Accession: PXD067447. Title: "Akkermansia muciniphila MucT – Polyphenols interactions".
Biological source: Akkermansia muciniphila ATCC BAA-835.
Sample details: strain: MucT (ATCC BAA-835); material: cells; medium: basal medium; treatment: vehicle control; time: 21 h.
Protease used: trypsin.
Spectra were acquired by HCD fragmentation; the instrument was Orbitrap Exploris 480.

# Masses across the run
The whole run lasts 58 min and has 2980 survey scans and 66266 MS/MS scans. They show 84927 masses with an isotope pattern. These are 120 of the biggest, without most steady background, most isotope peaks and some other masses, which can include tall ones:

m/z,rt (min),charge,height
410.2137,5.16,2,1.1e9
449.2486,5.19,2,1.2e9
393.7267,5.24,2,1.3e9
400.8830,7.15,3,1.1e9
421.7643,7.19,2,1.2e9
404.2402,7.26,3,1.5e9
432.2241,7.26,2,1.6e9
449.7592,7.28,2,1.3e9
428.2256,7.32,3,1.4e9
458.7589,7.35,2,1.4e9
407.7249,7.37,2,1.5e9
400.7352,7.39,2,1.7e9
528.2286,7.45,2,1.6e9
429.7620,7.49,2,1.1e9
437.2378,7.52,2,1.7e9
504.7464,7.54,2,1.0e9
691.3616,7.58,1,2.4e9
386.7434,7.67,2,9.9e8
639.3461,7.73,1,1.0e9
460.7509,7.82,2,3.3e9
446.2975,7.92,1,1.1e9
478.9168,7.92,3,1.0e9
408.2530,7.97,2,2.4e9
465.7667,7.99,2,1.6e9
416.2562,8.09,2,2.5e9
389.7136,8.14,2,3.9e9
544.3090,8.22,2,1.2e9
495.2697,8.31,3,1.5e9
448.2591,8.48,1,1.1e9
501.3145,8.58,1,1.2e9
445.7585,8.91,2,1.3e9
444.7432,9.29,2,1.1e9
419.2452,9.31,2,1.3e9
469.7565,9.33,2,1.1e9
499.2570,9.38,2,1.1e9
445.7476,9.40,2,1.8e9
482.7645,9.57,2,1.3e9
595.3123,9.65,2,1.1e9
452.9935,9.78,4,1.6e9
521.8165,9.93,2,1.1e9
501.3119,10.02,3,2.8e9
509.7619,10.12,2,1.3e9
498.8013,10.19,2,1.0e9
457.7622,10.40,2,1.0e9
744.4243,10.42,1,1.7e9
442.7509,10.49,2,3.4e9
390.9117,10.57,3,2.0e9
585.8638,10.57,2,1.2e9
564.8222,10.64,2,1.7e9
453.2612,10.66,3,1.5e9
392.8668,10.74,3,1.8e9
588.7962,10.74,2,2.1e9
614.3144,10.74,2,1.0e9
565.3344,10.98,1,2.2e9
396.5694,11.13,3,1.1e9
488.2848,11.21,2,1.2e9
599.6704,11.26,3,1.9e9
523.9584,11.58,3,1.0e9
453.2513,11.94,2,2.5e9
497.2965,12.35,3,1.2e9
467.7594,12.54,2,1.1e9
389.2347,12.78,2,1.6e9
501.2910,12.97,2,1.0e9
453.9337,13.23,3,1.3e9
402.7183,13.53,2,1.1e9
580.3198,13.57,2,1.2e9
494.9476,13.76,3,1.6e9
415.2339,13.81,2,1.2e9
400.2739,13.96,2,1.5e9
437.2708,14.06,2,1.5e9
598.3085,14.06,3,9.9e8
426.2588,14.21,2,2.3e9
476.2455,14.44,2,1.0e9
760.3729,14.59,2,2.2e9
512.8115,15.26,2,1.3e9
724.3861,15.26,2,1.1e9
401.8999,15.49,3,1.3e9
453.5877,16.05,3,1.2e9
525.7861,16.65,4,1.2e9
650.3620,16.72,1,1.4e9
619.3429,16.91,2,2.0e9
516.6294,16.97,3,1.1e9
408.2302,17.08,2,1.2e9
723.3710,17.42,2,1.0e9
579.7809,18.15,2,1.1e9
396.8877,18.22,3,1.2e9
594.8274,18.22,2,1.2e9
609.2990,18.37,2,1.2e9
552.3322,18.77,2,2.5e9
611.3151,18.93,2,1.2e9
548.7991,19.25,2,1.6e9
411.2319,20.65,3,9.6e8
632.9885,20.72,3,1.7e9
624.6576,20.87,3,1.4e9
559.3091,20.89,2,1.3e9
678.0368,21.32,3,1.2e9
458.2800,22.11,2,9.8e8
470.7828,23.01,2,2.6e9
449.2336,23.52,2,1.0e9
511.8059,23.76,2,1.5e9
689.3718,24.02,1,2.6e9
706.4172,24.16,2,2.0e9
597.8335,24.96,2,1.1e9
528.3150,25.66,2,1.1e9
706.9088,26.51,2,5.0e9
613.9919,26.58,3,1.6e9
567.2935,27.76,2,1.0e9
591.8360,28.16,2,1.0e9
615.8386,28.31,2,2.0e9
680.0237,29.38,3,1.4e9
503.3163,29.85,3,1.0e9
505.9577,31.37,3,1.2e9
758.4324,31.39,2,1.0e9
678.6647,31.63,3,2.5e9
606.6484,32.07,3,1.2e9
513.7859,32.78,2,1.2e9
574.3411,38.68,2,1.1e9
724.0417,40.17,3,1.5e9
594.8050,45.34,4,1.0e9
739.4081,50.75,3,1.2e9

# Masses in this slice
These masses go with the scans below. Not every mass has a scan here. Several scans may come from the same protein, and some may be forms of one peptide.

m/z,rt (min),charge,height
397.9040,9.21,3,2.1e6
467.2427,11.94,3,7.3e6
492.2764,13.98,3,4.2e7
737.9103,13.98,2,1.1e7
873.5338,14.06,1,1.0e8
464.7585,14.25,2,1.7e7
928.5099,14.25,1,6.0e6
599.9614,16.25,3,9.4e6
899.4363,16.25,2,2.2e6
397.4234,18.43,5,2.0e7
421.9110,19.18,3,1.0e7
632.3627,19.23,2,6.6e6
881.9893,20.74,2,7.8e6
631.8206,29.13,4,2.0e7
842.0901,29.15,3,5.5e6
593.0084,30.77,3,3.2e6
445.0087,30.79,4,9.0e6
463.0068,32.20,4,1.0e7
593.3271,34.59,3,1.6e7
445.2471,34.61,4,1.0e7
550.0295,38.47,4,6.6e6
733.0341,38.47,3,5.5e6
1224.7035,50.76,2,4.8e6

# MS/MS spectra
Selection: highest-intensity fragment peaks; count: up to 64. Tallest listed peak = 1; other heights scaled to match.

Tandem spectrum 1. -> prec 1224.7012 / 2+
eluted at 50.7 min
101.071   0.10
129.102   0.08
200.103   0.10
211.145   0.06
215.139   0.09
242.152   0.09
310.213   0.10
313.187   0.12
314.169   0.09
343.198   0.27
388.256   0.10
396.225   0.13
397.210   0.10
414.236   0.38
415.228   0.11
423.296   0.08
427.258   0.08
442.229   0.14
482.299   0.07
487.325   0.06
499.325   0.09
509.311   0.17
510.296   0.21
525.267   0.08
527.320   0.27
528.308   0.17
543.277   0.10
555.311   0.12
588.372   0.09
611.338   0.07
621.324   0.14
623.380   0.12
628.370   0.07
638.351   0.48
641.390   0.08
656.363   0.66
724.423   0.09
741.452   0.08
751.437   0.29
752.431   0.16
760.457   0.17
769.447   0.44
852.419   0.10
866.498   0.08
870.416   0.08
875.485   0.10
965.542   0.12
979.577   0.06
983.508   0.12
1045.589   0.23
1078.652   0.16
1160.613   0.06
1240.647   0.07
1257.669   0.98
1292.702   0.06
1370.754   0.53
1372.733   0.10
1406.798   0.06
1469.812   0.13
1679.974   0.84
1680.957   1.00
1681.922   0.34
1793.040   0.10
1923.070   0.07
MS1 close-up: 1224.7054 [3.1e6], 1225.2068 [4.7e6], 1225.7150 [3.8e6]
Match: TLQALELPLVLPDGIDTATVLQK
Estimated confidence: 99%
From: 3-dehydroquinate synthase (aroB, B2URF8)
Matched peaks: 388.256 (y3), 487.325 (y4), 588.372 (y5), 760.457 (y7), 875.485 (y8), 1045.589 (y10), 1160.613 (y11), 1257.669 (y12), 1370.754 (y13), 1469.812 (y14), 1679.974 (y16), 1793.040 (y17), 215.139 (b2), 343.198 (b3), 414.236 (b4), 527.320 (b5), 656.363 (b6), 769.447 (b7), 866.498 (b8), 979.577 (b9), 1078.652 (b10), 129.102 (y1-H2O), 1240.647 (y12-NH3), 396.225 (b4-H2O), 397.210 (b4-NH3), 509.311 (b5-H2O), 510.296 (b5-NH3), 638.351 (b6-H2O), 751.437 (b7-H2O), 499.325 (a5), 628.370 (a6), 741.452 (a7), 200.103 (int. QA), 211.145 (int. LP), 242.152 (int. LQ), 310.213 (int. PLV), 313.187 (int. LQA), 314.169 (int. ALE), 423.296 (int. LPLV), 427.258 (int. ALEL), 442.229 (int. QALE), 101.071 (imm Q)

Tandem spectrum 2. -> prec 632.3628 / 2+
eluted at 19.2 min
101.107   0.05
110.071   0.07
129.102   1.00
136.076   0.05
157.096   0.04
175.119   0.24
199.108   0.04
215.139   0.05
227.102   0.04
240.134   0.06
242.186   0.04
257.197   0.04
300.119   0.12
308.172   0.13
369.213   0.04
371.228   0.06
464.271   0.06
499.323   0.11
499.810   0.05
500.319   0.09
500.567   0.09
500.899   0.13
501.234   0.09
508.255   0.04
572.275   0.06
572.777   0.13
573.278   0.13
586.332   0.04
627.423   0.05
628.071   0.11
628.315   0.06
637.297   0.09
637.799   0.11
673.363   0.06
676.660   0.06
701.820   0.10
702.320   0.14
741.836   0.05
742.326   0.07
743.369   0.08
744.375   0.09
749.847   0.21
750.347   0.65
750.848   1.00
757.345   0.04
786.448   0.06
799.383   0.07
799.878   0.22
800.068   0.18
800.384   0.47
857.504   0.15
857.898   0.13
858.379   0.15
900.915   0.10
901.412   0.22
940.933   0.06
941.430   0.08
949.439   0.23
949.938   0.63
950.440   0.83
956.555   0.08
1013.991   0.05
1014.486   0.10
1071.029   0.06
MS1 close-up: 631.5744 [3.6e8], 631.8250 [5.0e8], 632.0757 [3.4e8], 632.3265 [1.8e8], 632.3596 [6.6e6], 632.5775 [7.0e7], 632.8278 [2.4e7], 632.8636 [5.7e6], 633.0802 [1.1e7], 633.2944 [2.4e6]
Match: GLHVALSPAATAR
Estimated confidence: 90%
From: Radical SAM domain protein (Amuc_0792, B2UQ91)
Matched peaks: 175.119 (y1), 586.332 (y6), 673.363 (y7), 786.448 (y8), 956.555 (y10), 308.172 (b3), 110.071 (imm H)

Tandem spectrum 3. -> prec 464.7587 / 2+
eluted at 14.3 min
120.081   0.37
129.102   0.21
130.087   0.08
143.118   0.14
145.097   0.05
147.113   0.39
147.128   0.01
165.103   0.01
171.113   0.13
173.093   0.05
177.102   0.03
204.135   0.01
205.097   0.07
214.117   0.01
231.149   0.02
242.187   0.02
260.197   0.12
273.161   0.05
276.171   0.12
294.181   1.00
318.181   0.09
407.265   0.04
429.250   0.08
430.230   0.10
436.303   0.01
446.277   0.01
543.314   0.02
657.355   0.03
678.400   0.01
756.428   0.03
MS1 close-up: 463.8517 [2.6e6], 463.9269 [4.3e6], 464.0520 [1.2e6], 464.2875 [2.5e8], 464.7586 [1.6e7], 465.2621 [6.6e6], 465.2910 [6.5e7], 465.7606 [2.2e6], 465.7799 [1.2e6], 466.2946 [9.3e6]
Match: TAVNIPEGK
Estimated confidence: 99%
From: 3-dehydroquinate synthase (aroB, B2URF8)
Matched peaks: 147.113 (y1), 204.135 (y2), 430.230 (y4), 543.314 (y5), 657.355 (y6), 756.428 (y7), 173.093 (b2), 129.102 (y1-H2O), 130.087 (y1-NH3), 145.097 (a2)

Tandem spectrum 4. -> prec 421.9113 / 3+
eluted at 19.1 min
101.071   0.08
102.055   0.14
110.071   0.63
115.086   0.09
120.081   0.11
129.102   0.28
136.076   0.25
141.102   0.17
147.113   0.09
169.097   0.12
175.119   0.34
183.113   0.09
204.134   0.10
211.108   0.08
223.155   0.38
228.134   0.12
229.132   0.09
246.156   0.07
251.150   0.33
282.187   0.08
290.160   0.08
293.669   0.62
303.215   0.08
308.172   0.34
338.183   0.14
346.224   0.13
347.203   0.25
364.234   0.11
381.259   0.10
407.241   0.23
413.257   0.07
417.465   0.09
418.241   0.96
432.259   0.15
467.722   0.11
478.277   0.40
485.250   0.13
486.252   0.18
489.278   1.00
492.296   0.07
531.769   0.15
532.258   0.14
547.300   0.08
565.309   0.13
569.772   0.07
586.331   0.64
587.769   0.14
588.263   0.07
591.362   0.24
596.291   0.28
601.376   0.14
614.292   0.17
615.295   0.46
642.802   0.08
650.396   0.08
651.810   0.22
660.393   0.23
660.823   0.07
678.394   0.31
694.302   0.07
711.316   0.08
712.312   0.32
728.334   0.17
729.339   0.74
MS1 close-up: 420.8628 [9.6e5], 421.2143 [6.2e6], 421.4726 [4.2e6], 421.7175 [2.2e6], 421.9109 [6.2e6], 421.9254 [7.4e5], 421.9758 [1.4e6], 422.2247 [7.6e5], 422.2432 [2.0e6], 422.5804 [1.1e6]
Same neutral mass as scan 2, at another charge and at about the same time. Shared peaks include scan 2's b3, y1 and y6.
Match: GLHVALSPAATAR
Estimated confidence: 99%
From: Radical SAM domain protein (Amuc_0792, B2UQ91)
Matched peaks: 175.119 (y1), 246.156 (y2), 347.203 (y3), 418.241 (y4), 489.278 (y5), 586.331 (y6), 293.669 (y6 2+), 308.172 (b3), 407.241 (b4), 478.277 (b5), 591.362 (b6), 678.394 (b7), 229.132 (y2-NH3), 290.160 (b3-H2O), 650.396 (a7), 141.102 (int. PA-CO), 169.097 (int. PA), 223.155 (int. LH-CO), 251.150 (int. LH), 110.071 (imm H)

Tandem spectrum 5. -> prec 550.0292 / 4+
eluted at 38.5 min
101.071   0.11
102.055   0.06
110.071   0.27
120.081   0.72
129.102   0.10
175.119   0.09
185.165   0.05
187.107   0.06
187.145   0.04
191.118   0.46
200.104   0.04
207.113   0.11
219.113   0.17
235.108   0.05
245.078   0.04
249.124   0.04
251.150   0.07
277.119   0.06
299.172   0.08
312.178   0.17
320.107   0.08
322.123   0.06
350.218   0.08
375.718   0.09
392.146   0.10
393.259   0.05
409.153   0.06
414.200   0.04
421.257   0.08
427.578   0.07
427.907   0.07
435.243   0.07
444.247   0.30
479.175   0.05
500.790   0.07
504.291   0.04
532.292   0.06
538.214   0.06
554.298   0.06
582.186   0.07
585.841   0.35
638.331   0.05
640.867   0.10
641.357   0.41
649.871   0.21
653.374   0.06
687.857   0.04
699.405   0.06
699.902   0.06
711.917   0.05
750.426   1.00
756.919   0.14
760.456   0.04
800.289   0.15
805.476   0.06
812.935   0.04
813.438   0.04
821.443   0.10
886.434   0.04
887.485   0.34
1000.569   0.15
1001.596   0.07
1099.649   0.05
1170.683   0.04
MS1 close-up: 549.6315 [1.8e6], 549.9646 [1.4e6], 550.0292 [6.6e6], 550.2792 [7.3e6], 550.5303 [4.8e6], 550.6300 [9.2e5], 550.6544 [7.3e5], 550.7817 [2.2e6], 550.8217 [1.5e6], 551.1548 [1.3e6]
Match: AFCSFEDVQAVIHPVLEHR
Estimated confidence: 99%
From: ATPase associated with various cellular activities AAA_3 (Amuc_1170, B2URB0)
Matched peaks: 175.119 (y1), 312.178 (y2), 653.374 (y5), 750.426 (y6), 375.718 (y6 2+), 887.485 (y7), 444.247 (y7 2+), 1000.569 (y8), 500.790 (y8 2+), 1170.683 (y10), 585.841 (y10 2+), 649.871 (y11 2+), 699.405 (y12 2+), 756.919 (y13 2+), 821.443 (y14 2+), 219.113 (b2), 322.123 (b3), 409.153 (b4), 800.289 (b7), 435.243 (y7-H2O 2+), 640.867 (y11-H2O 2+), 641.357 (y11-NH3 2+), 538.214 (b5-H2O), 191.118 (a2), 200.104 (int. QA), 207.113 (int. SF-CO), 235.108 (int. SF), 245.078 (int. ED), 249.124 (int. FE-CO), 251.150 (int. IH), 277.119 (int. FE), 299.172 (int. VQA), 350.218 (int. VIH), 392.146 (int. FED), 414.200 (int. DVQA), 421.257 (int. AVIH), 479.175 (int. SFED), 101.071 (imm Q), 102.055 (imm E), 110.071 (imm H), 120.081 (imm F), 699.902 (y12 2+ 13C)

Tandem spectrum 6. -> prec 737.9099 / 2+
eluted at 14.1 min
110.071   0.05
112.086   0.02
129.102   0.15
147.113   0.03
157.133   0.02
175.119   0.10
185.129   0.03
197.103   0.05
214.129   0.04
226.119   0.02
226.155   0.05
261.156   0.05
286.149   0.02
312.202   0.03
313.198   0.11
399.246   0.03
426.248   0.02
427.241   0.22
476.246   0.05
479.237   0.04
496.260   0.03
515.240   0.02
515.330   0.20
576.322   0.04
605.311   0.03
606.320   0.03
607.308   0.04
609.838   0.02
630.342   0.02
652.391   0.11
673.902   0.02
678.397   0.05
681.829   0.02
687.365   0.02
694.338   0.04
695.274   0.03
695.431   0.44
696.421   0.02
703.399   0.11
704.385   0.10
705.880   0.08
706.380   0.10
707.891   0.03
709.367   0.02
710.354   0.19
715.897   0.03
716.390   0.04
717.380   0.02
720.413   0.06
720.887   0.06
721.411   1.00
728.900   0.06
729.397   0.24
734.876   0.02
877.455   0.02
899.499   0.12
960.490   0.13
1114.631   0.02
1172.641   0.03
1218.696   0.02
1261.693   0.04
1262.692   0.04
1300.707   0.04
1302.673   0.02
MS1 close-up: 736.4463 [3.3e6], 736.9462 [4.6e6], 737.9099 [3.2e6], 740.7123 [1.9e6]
Match: GRFSKPTADLVQR
Estimated confidence: 99%
From: Argininosuccinate lyase (argH, B2UQD9)
Matched peaks: 175.119 (y1), 515.330 (y4), 899.499 (y8), 1114.631 (y10), 1261.693 (y11), 214.129 (b2), 576.322 (b5), 960.490 (b9), 1172.641 (b11), 1300.707 (b12), 286.149 (y2-NH3), 197.103 (b2-NH3), 728.900 (prec-H2O 2+), 729.397 (prec-NH3 2+), 112.086 (imm R-NH3), 1262.692 (y11 13C)

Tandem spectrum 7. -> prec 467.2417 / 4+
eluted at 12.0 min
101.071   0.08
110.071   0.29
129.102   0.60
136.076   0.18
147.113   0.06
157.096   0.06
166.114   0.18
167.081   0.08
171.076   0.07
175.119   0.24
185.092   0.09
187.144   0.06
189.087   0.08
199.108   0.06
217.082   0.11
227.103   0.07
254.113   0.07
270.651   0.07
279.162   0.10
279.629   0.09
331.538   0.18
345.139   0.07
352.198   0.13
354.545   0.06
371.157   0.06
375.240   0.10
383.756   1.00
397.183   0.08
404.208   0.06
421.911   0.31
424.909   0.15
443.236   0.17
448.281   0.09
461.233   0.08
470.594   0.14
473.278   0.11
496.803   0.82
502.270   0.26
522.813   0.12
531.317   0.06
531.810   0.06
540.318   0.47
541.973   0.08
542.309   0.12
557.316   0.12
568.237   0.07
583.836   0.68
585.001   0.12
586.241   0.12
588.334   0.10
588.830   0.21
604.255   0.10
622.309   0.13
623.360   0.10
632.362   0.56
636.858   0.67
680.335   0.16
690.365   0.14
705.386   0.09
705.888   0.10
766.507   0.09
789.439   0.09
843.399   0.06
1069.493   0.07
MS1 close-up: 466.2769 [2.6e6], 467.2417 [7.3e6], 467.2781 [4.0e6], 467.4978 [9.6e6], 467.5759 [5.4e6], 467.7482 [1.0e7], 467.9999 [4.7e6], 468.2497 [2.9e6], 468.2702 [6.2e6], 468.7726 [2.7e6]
Match: unassigned

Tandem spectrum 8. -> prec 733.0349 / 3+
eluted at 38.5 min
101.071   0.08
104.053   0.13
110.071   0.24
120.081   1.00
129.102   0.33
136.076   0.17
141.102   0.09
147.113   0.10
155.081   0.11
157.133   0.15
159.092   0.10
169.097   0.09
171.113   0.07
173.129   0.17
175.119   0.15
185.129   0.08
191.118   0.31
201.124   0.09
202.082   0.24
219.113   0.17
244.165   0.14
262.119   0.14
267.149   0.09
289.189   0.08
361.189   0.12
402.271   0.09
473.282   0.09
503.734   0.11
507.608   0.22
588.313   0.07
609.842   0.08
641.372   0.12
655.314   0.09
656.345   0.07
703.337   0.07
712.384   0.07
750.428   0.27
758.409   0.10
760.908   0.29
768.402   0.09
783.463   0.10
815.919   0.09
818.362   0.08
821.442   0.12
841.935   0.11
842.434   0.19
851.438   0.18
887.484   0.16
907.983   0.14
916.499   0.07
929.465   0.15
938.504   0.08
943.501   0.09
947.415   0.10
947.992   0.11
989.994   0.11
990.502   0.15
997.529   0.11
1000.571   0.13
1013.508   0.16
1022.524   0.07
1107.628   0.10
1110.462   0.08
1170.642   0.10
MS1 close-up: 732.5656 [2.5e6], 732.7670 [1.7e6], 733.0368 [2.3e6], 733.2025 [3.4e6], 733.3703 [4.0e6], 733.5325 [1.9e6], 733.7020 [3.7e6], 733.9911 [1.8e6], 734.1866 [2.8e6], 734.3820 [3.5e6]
The same neutral mass as scan 5, at another charge and at about the same time. Recurring here: scan 5's b2, y1, y6, y7, y8 and y14 2+.
Match: AFCSFEDVQAVIHPVLEHR
Estimated confidence: 90%
From: ATPase associated with various cellular activities AAA_3 (Amuc_1170, B2URB0)
Matched peaks: 175.119 (y1), 750.428 (y6), 887.484 (y7), 1000.571 (y8), 821.442 (y14 2+), 989.994 (y17 2+), 219.113 (b2), 191.118 (a2), 101.071 (imm Q), 110.071 (imm H), 120.081 (imm F), 990.502 (y17 2+ 13C)

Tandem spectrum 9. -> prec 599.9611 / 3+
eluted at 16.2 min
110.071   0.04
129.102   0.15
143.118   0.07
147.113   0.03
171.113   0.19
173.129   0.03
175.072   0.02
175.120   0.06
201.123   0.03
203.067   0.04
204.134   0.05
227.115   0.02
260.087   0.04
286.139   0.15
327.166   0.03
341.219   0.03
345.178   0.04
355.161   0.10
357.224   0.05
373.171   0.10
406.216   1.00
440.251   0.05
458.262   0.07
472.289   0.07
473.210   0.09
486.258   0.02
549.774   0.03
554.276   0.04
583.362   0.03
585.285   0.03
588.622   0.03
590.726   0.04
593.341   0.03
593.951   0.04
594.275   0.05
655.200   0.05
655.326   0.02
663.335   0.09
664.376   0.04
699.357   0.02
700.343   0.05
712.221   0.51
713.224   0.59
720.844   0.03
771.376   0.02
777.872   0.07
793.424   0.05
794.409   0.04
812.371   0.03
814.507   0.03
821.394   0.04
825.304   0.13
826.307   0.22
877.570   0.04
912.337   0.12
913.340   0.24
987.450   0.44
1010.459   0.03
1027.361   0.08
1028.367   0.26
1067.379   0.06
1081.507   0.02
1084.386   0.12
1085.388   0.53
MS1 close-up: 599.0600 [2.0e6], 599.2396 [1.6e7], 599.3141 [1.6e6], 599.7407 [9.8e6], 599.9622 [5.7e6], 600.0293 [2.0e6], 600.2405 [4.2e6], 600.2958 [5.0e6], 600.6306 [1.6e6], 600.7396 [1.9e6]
Match: SRNDQVATDTRLYCR
Estimated confidence: 99%
From: Argininosuccinate lyase (argH, B2UQD9)
Matched peaks: 175.120 (y1), 554.276 (y4), 406.216 (y6 2+), 549.774 (y9 2+), 663.335 (y11 2+), 720.844 (y12 2+), 777.872 (y13 2+), 473.210 (b4), 700.343 (b6), 771.376 (b7), 987.450 (b9), 1081.507 (y9-NH3), 227.115 (b2-NH3), 593.951 (prec-H2O 3+)

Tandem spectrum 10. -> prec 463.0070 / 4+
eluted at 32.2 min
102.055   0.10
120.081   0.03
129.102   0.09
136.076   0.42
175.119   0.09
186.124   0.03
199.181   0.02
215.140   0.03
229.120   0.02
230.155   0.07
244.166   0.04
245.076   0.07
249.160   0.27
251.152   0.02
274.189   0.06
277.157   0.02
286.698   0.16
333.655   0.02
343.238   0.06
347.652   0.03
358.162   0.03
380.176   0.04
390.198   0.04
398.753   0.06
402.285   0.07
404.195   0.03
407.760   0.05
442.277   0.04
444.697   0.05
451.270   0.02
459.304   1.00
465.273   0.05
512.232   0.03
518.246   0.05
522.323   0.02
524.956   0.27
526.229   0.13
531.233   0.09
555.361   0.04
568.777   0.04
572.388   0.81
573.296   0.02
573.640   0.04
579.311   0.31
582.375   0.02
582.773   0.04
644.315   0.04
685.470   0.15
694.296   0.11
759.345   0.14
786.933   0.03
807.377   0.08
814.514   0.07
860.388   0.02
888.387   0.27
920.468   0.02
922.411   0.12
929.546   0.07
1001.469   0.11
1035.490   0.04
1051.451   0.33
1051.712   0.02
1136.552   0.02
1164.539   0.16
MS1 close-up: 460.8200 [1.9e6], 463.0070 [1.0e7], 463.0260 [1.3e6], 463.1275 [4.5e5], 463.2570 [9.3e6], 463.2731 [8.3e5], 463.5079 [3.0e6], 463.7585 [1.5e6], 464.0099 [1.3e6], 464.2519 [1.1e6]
Match: LYC[+71.0371]RAEIDEILGKVR
Estimated confidence: 70%
From: Argininosuccinate lyase (argH, B2UQD9), if the peptide is right
Matched peaks: 175.119 (y1), 274.189 (y2), 402.285 (y3), 459.304 (y4), 230.155 (y4 2+), 572.388 (y5), 286.698 (y5 2+), 685.470 (y6), 343.238 (y6 2+), 814.514 (y7), 407.760 (y7 2+), 929.546 (y8), 465.273 (y8 2+), 786.933 (y13 2+), 524.956 (y13 3+), 579.311 (y14 3+), 277.157 (b2), 807.377 (b6), 404.195 (b6 2+), 920.468 (b7), 1035.490 (b8), 518.246 (b8 2+), 1164.539 (b9), 582.773 (b9 2+), 442.277 (y4-NH3), 555.361 (y5-NH3), 398.753 (y7-H2O 2+), 249.160 (a2), 186.124 (int. GK), 229.120 (int. ID), 245.076 (int. DE), 358.162 (int. EID), 531.233 (int. C[+71.0371]RAE), 102.055 (imm E), 136.076 (imm Y)

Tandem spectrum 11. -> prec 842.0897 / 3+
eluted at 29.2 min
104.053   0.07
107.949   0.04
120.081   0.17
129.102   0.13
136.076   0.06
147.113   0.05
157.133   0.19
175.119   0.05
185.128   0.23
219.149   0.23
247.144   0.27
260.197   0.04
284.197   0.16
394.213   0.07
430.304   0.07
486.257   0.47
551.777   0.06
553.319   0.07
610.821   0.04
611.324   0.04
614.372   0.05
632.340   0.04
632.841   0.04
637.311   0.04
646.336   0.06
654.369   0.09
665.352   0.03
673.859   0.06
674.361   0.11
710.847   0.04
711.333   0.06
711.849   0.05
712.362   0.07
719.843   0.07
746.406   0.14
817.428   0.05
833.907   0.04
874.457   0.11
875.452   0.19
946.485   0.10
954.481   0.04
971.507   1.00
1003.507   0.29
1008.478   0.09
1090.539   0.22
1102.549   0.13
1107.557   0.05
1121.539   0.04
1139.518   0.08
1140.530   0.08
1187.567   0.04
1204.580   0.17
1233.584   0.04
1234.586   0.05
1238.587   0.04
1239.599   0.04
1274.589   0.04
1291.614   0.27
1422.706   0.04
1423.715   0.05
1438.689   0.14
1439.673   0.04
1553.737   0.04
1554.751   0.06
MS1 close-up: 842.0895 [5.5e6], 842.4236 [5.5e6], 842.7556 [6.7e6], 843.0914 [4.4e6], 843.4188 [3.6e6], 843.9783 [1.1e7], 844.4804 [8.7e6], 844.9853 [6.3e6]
Match: ALVMKAKEYADAMMPGYTHLQR
Estimated confidence: 99%
From: Argininosuccinate lyase (argH, B2UQD9)
Matched peaks: 175.119 (y1), 553.319 (y4), 654.369 (y5), 817.428 (y6), 874.457 (y7), 971.507 (y8), 486.257 (y8 2+), 1102.549 (y9), 551.777 (y9 2+), 1233.584 (y10), 185.128 (b2), 284.197 (b3), 614.372 (b6), 610.821 (b11 2+), 646.336 (b12 2+), 1422.706 (b13), 711.849 (b13 2+), 1553.737 (b14), 954.481 (y8-NH3), 157.133 (a2), 104.053 (imm M), 136.076 (imm Y), 611.324 (b11 2+ 13C), 1234.586 (y10 13C), 1423.715 (b13 13C), 1554.751 (b14 13C)
Probably mixed in: VFFSNSGAESNDGLIK (2+), giving 147.113 (y1), 247.144 (b2), 260.197 (y2), 394.213 (b3), 430.304 (y4), 746.406 (y7), 875.452 (y8), 946.485 (y9), 1003.507 (y10), 1090.539 (y11), 1204.580 (y12), 1291.614 (y13), 1438.689 (y14)

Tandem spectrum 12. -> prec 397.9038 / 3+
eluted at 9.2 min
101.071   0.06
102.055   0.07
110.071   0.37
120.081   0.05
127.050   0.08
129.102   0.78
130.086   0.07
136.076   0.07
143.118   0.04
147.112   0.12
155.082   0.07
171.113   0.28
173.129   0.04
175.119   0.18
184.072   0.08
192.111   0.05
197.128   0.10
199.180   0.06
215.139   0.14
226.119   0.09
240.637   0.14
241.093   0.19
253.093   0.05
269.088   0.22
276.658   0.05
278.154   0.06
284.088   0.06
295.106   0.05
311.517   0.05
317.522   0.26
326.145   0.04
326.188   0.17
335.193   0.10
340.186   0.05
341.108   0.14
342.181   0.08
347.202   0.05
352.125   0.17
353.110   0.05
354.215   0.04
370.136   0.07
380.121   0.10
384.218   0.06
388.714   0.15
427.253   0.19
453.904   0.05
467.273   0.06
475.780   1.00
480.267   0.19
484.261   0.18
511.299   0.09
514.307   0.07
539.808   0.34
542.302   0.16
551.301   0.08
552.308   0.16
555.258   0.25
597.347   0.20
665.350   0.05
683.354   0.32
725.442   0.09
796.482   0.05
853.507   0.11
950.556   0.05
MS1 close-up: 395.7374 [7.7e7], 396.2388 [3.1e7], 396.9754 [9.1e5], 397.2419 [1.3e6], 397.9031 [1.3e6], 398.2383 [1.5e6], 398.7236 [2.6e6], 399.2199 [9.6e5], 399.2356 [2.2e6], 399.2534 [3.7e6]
Match: IGAPGAKLHTAR
Estimated confidence: 99%
From: Argininosuccinate lyase (argH, B2UQD9)
Matched peaks: 175.119 (y1), 347.202 (y3), 484.261 (y4), 597.347 (y5), 725.442 (y6), 796.482 (y7), 853.507 (y8), 427.253 (y8 2+), 950.556 (y9), 475.780 (y9 2+), 317.522 (y9 3+), 511.299 (y10 2+), 539.808 (y11 2+), 171.113 (b2), 354.215 (y6-H2O 2+), 143.118 (a2), 226.119 (int. GAP), 110.071 (imm H)

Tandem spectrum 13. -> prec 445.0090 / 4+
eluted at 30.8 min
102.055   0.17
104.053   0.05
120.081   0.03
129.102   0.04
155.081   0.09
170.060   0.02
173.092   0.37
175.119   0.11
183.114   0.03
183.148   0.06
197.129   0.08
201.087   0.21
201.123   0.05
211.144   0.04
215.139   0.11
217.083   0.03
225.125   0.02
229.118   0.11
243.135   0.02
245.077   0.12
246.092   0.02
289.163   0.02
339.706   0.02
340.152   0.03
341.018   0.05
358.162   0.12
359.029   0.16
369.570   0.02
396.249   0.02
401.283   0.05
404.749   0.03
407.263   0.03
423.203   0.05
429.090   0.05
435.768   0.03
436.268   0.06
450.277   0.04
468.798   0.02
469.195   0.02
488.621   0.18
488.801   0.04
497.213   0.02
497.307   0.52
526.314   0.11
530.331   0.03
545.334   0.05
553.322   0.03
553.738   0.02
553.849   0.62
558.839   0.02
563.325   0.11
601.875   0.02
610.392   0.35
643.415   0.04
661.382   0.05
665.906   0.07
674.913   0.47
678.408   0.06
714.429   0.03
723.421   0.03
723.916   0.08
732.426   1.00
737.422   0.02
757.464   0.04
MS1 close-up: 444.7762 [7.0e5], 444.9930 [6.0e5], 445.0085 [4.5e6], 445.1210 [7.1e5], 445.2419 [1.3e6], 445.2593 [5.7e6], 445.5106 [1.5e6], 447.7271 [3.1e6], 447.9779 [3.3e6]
Match: AEIDEILGKVRHLQR
Estimated confidence: 99%
From: Argininosuccinate lyase (argH, B2UQD9)
Matched peaks: 175.119 (y1), 553.322 (y4), 404.749 (y6 2+), 468.798 (y7 2+), 497.307 (y8 2+), 553.849 (y9 2+), 369.570 (y9 3+), 610.392 (y10 2+), 407.263 (y10 3+), 674.913 (y11 2+), 450.277 (y11 3+), 732.426 (y12 2+), 488.621 (y12 3+), 526.314 (y13 3+), 201.087 (b2), 545.334 (y9-NH3 2+), 601.875 (y10-NH3 2+), 665.906 (y11-H2O 2+), 723.421 (y12-H2O 2+), 723.916 (y12-NH3 2+), 173.092 (a2), 201.123 (int. ID-CO), 215.139 (int. EI-CO), 217.083 (int. DE-CO), 225.125 (int. EI-H2O), 229.118 (int. ID), 243.135 (int. EI), 245.077 (int. DE), 340.152 (int. EID-H2O), 358.162 (int. EID), 102.055 (imm E)

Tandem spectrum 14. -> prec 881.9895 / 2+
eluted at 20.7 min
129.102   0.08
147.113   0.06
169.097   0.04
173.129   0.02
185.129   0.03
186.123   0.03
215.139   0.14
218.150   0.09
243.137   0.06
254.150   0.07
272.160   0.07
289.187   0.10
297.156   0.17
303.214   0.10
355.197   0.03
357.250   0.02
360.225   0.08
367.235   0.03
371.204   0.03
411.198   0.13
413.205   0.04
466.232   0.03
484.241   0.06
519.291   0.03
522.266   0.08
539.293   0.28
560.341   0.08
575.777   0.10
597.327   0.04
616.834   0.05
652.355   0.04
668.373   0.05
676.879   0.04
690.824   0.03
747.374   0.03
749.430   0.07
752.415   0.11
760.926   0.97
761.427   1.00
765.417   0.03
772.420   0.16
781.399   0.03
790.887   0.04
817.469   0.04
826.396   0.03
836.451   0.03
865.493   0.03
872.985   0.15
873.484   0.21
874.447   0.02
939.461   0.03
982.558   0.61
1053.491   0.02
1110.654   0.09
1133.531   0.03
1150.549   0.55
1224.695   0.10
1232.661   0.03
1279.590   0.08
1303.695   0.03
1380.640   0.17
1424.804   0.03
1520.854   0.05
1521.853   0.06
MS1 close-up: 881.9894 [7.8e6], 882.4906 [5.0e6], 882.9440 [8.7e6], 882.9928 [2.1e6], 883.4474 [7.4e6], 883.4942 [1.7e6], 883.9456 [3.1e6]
Match: EIPAQNKPLPDSLAAAK
Estimated confidence: 99%
From: ATPase associated with various cellular activities AAA_3 (Amuc_1170, B2URB0)
Matched peaks: 147.113 (y1), 218.150 (y2), 289.187 (y3), 360.225 (y4), 560.341 (y6), 772.420 (y8), 982.558 (y10), 1110.654 (y11), 1224.695 (y12), 676.879 (y13 2+), 1520.854 (y15), 760.926 (y15 2+), 817.469 (y16 2+), 243.137 (b2), 129.102 (y1-H2O), 272.160 (y3-NH3), 668.373 (y13-NH3 2+), 752.415 (y15-NH3 2+), 215.139 (a2), 872.985 (prec-H2O 2+), 873.484 (prec-NH3 2+), 169.097 (int. PA), 297.156 (int. PAQ), 371.204 (int. QNK), 411.198 (int. PAQN), 413.205 (int. LPDS), 484.241 (int. PDSLA), 539.293 (int. PAQNK), 761.427 (y15 2+ 13C), 1521.853 (y15 13C)
Probably mixed in: IASITEPNGTFDTDKR (2+), giving 185.129 (b2), 303.214 (y2), 519.291 (y4), 1053.491 (y9), 1150.549 (y10), 1279.590 (y11), 1380.640 (y12)

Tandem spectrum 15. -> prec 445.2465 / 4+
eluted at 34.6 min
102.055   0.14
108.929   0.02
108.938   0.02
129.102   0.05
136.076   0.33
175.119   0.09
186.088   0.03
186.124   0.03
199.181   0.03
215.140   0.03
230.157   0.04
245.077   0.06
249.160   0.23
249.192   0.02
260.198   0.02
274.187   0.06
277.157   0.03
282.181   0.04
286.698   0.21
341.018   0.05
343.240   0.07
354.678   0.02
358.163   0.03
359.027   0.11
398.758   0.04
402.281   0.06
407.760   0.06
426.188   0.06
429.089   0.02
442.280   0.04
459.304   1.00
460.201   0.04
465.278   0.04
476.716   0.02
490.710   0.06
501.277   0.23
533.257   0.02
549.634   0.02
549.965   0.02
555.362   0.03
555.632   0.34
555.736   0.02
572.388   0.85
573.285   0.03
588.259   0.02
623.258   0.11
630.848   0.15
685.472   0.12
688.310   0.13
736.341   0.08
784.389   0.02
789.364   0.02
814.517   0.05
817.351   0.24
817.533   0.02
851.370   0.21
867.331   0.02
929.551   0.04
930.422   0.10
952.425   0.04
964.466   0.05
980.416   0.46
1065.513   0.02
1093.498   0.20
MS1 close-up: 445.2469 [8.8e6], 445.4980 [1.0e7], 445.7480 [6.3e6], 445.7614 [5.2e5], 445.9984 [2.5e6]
Match: LYCRAEIDEILGKVR
Estimated confidence: 99%
From: Argininosuccinate lyase (argH, B2UQD9)
Matched peaks: 175.119 (y1), 274.187 (y2), 402.281 (y3), 459.304 (y4), 230.157 (y4 2+), 572.388 (y5), 286.698 (y5 2+), 685.472 (y6), 343.240 (y6 2+), 814.517 (y7), 407.760 (y7 2+), 929.551 (y8), 465.278 (y8 2+), 501.277 (y13 3+), 555.632 (y14 3+), 277.157 (b2), 736.341 (b6), 1093.498 (b9), 442.280 (y4-NH3), 555.362 (y5-NH3), 398.758 (y7-H2O 2+), 249.160 (a2), 186.124 (int. GK), 245.077 (int. DE), 358.163 (int. EID), 460.201 (int. CRAE), 102.055 (imm E), 136.076 (imm Y)

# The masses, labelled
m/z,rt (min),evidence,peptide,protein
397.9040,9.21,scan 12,IGAPGAKLHTAR,argH
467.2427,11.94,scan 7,unassigned,-
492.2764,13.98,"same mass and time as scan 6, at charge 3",GRFSKPTADLVQR,argH
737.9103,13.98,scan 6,GRFSKPTADLVQR,argH
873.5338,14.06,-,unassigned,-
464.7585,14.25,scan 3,TAVNIPEGK,aroB
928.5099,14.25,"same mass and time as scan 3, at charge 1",TAVNIPEGK,aroB
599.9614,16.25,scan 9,SRNDQVATDTRLYCR,argH
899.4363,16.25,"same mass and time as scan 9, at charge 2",SRNDQVATDTRLYCR,argH
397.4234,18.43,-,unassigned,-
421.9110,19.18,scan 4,GLHVALSPAATAR,Radical SAM domain protein (B2UQ91)
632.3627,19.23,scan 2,GLHVALSPAATAR,Radical SAM domain protein (B2UQ91)
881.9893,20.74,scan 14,EIPAQNKPLPDSLAAAK,ATPase associated with various cellular activities AAA_3 (B2URB0)
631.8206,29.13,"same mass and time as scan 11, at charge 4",ALVMKAKEYADAMMPGYTHLQR,argH
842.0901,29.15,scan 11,ALVMKAKEYADAMMPGYTHLQR,argH
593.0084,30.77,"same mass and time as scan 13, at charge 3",AEIDEILGKVRHLQR,argH
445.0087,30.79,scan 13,AEIDEILGKVRHLQR,argH
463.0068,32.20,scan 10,LYC[+71.0371]RAEIDEILGKVR (uncertain),"argH, if the peptide is right"
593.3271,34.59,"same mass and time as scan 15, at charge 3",LYCRAEIDEILGKVR,argH
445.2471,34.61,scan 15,LYCRAEIDEILGKVR,argH
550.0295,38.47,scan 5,AFCSFEDVQAVIHPVLEHR,ATPase associated with various cellular activities AAA_3 (B2URB0)
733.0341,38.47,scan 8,AFCSFEDVQAVIHPVLEHR,ATPase associated with various cellular activities AAA_3 (B2URB0)
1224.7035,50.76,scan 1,TLQALELPLVLPDGIDTATVLQK,aroB

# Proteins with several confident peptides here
- Scans 1 and 3: 2 peptides of 3-dehydroquinate synthase (aroB, B2URF8). These scans cover residues 144-152 and 302-324 of its 370 residues.
- Scans 5, 8 and 14: 2 peptides of ATPase associated with various cellular activities AAA_3 (Amuc_1170, B2URB0). These scans cover residues 281-299 and 323-339 of its 341 residues.
- Scans 6, 9, 11, 12, 13 and 15: 6 peptides of Argininosuccinate lyase (argH, B2UQD9). These scans cover residues 7-19 and 96-159 of its 458 residues. Scan 10 may belong here too.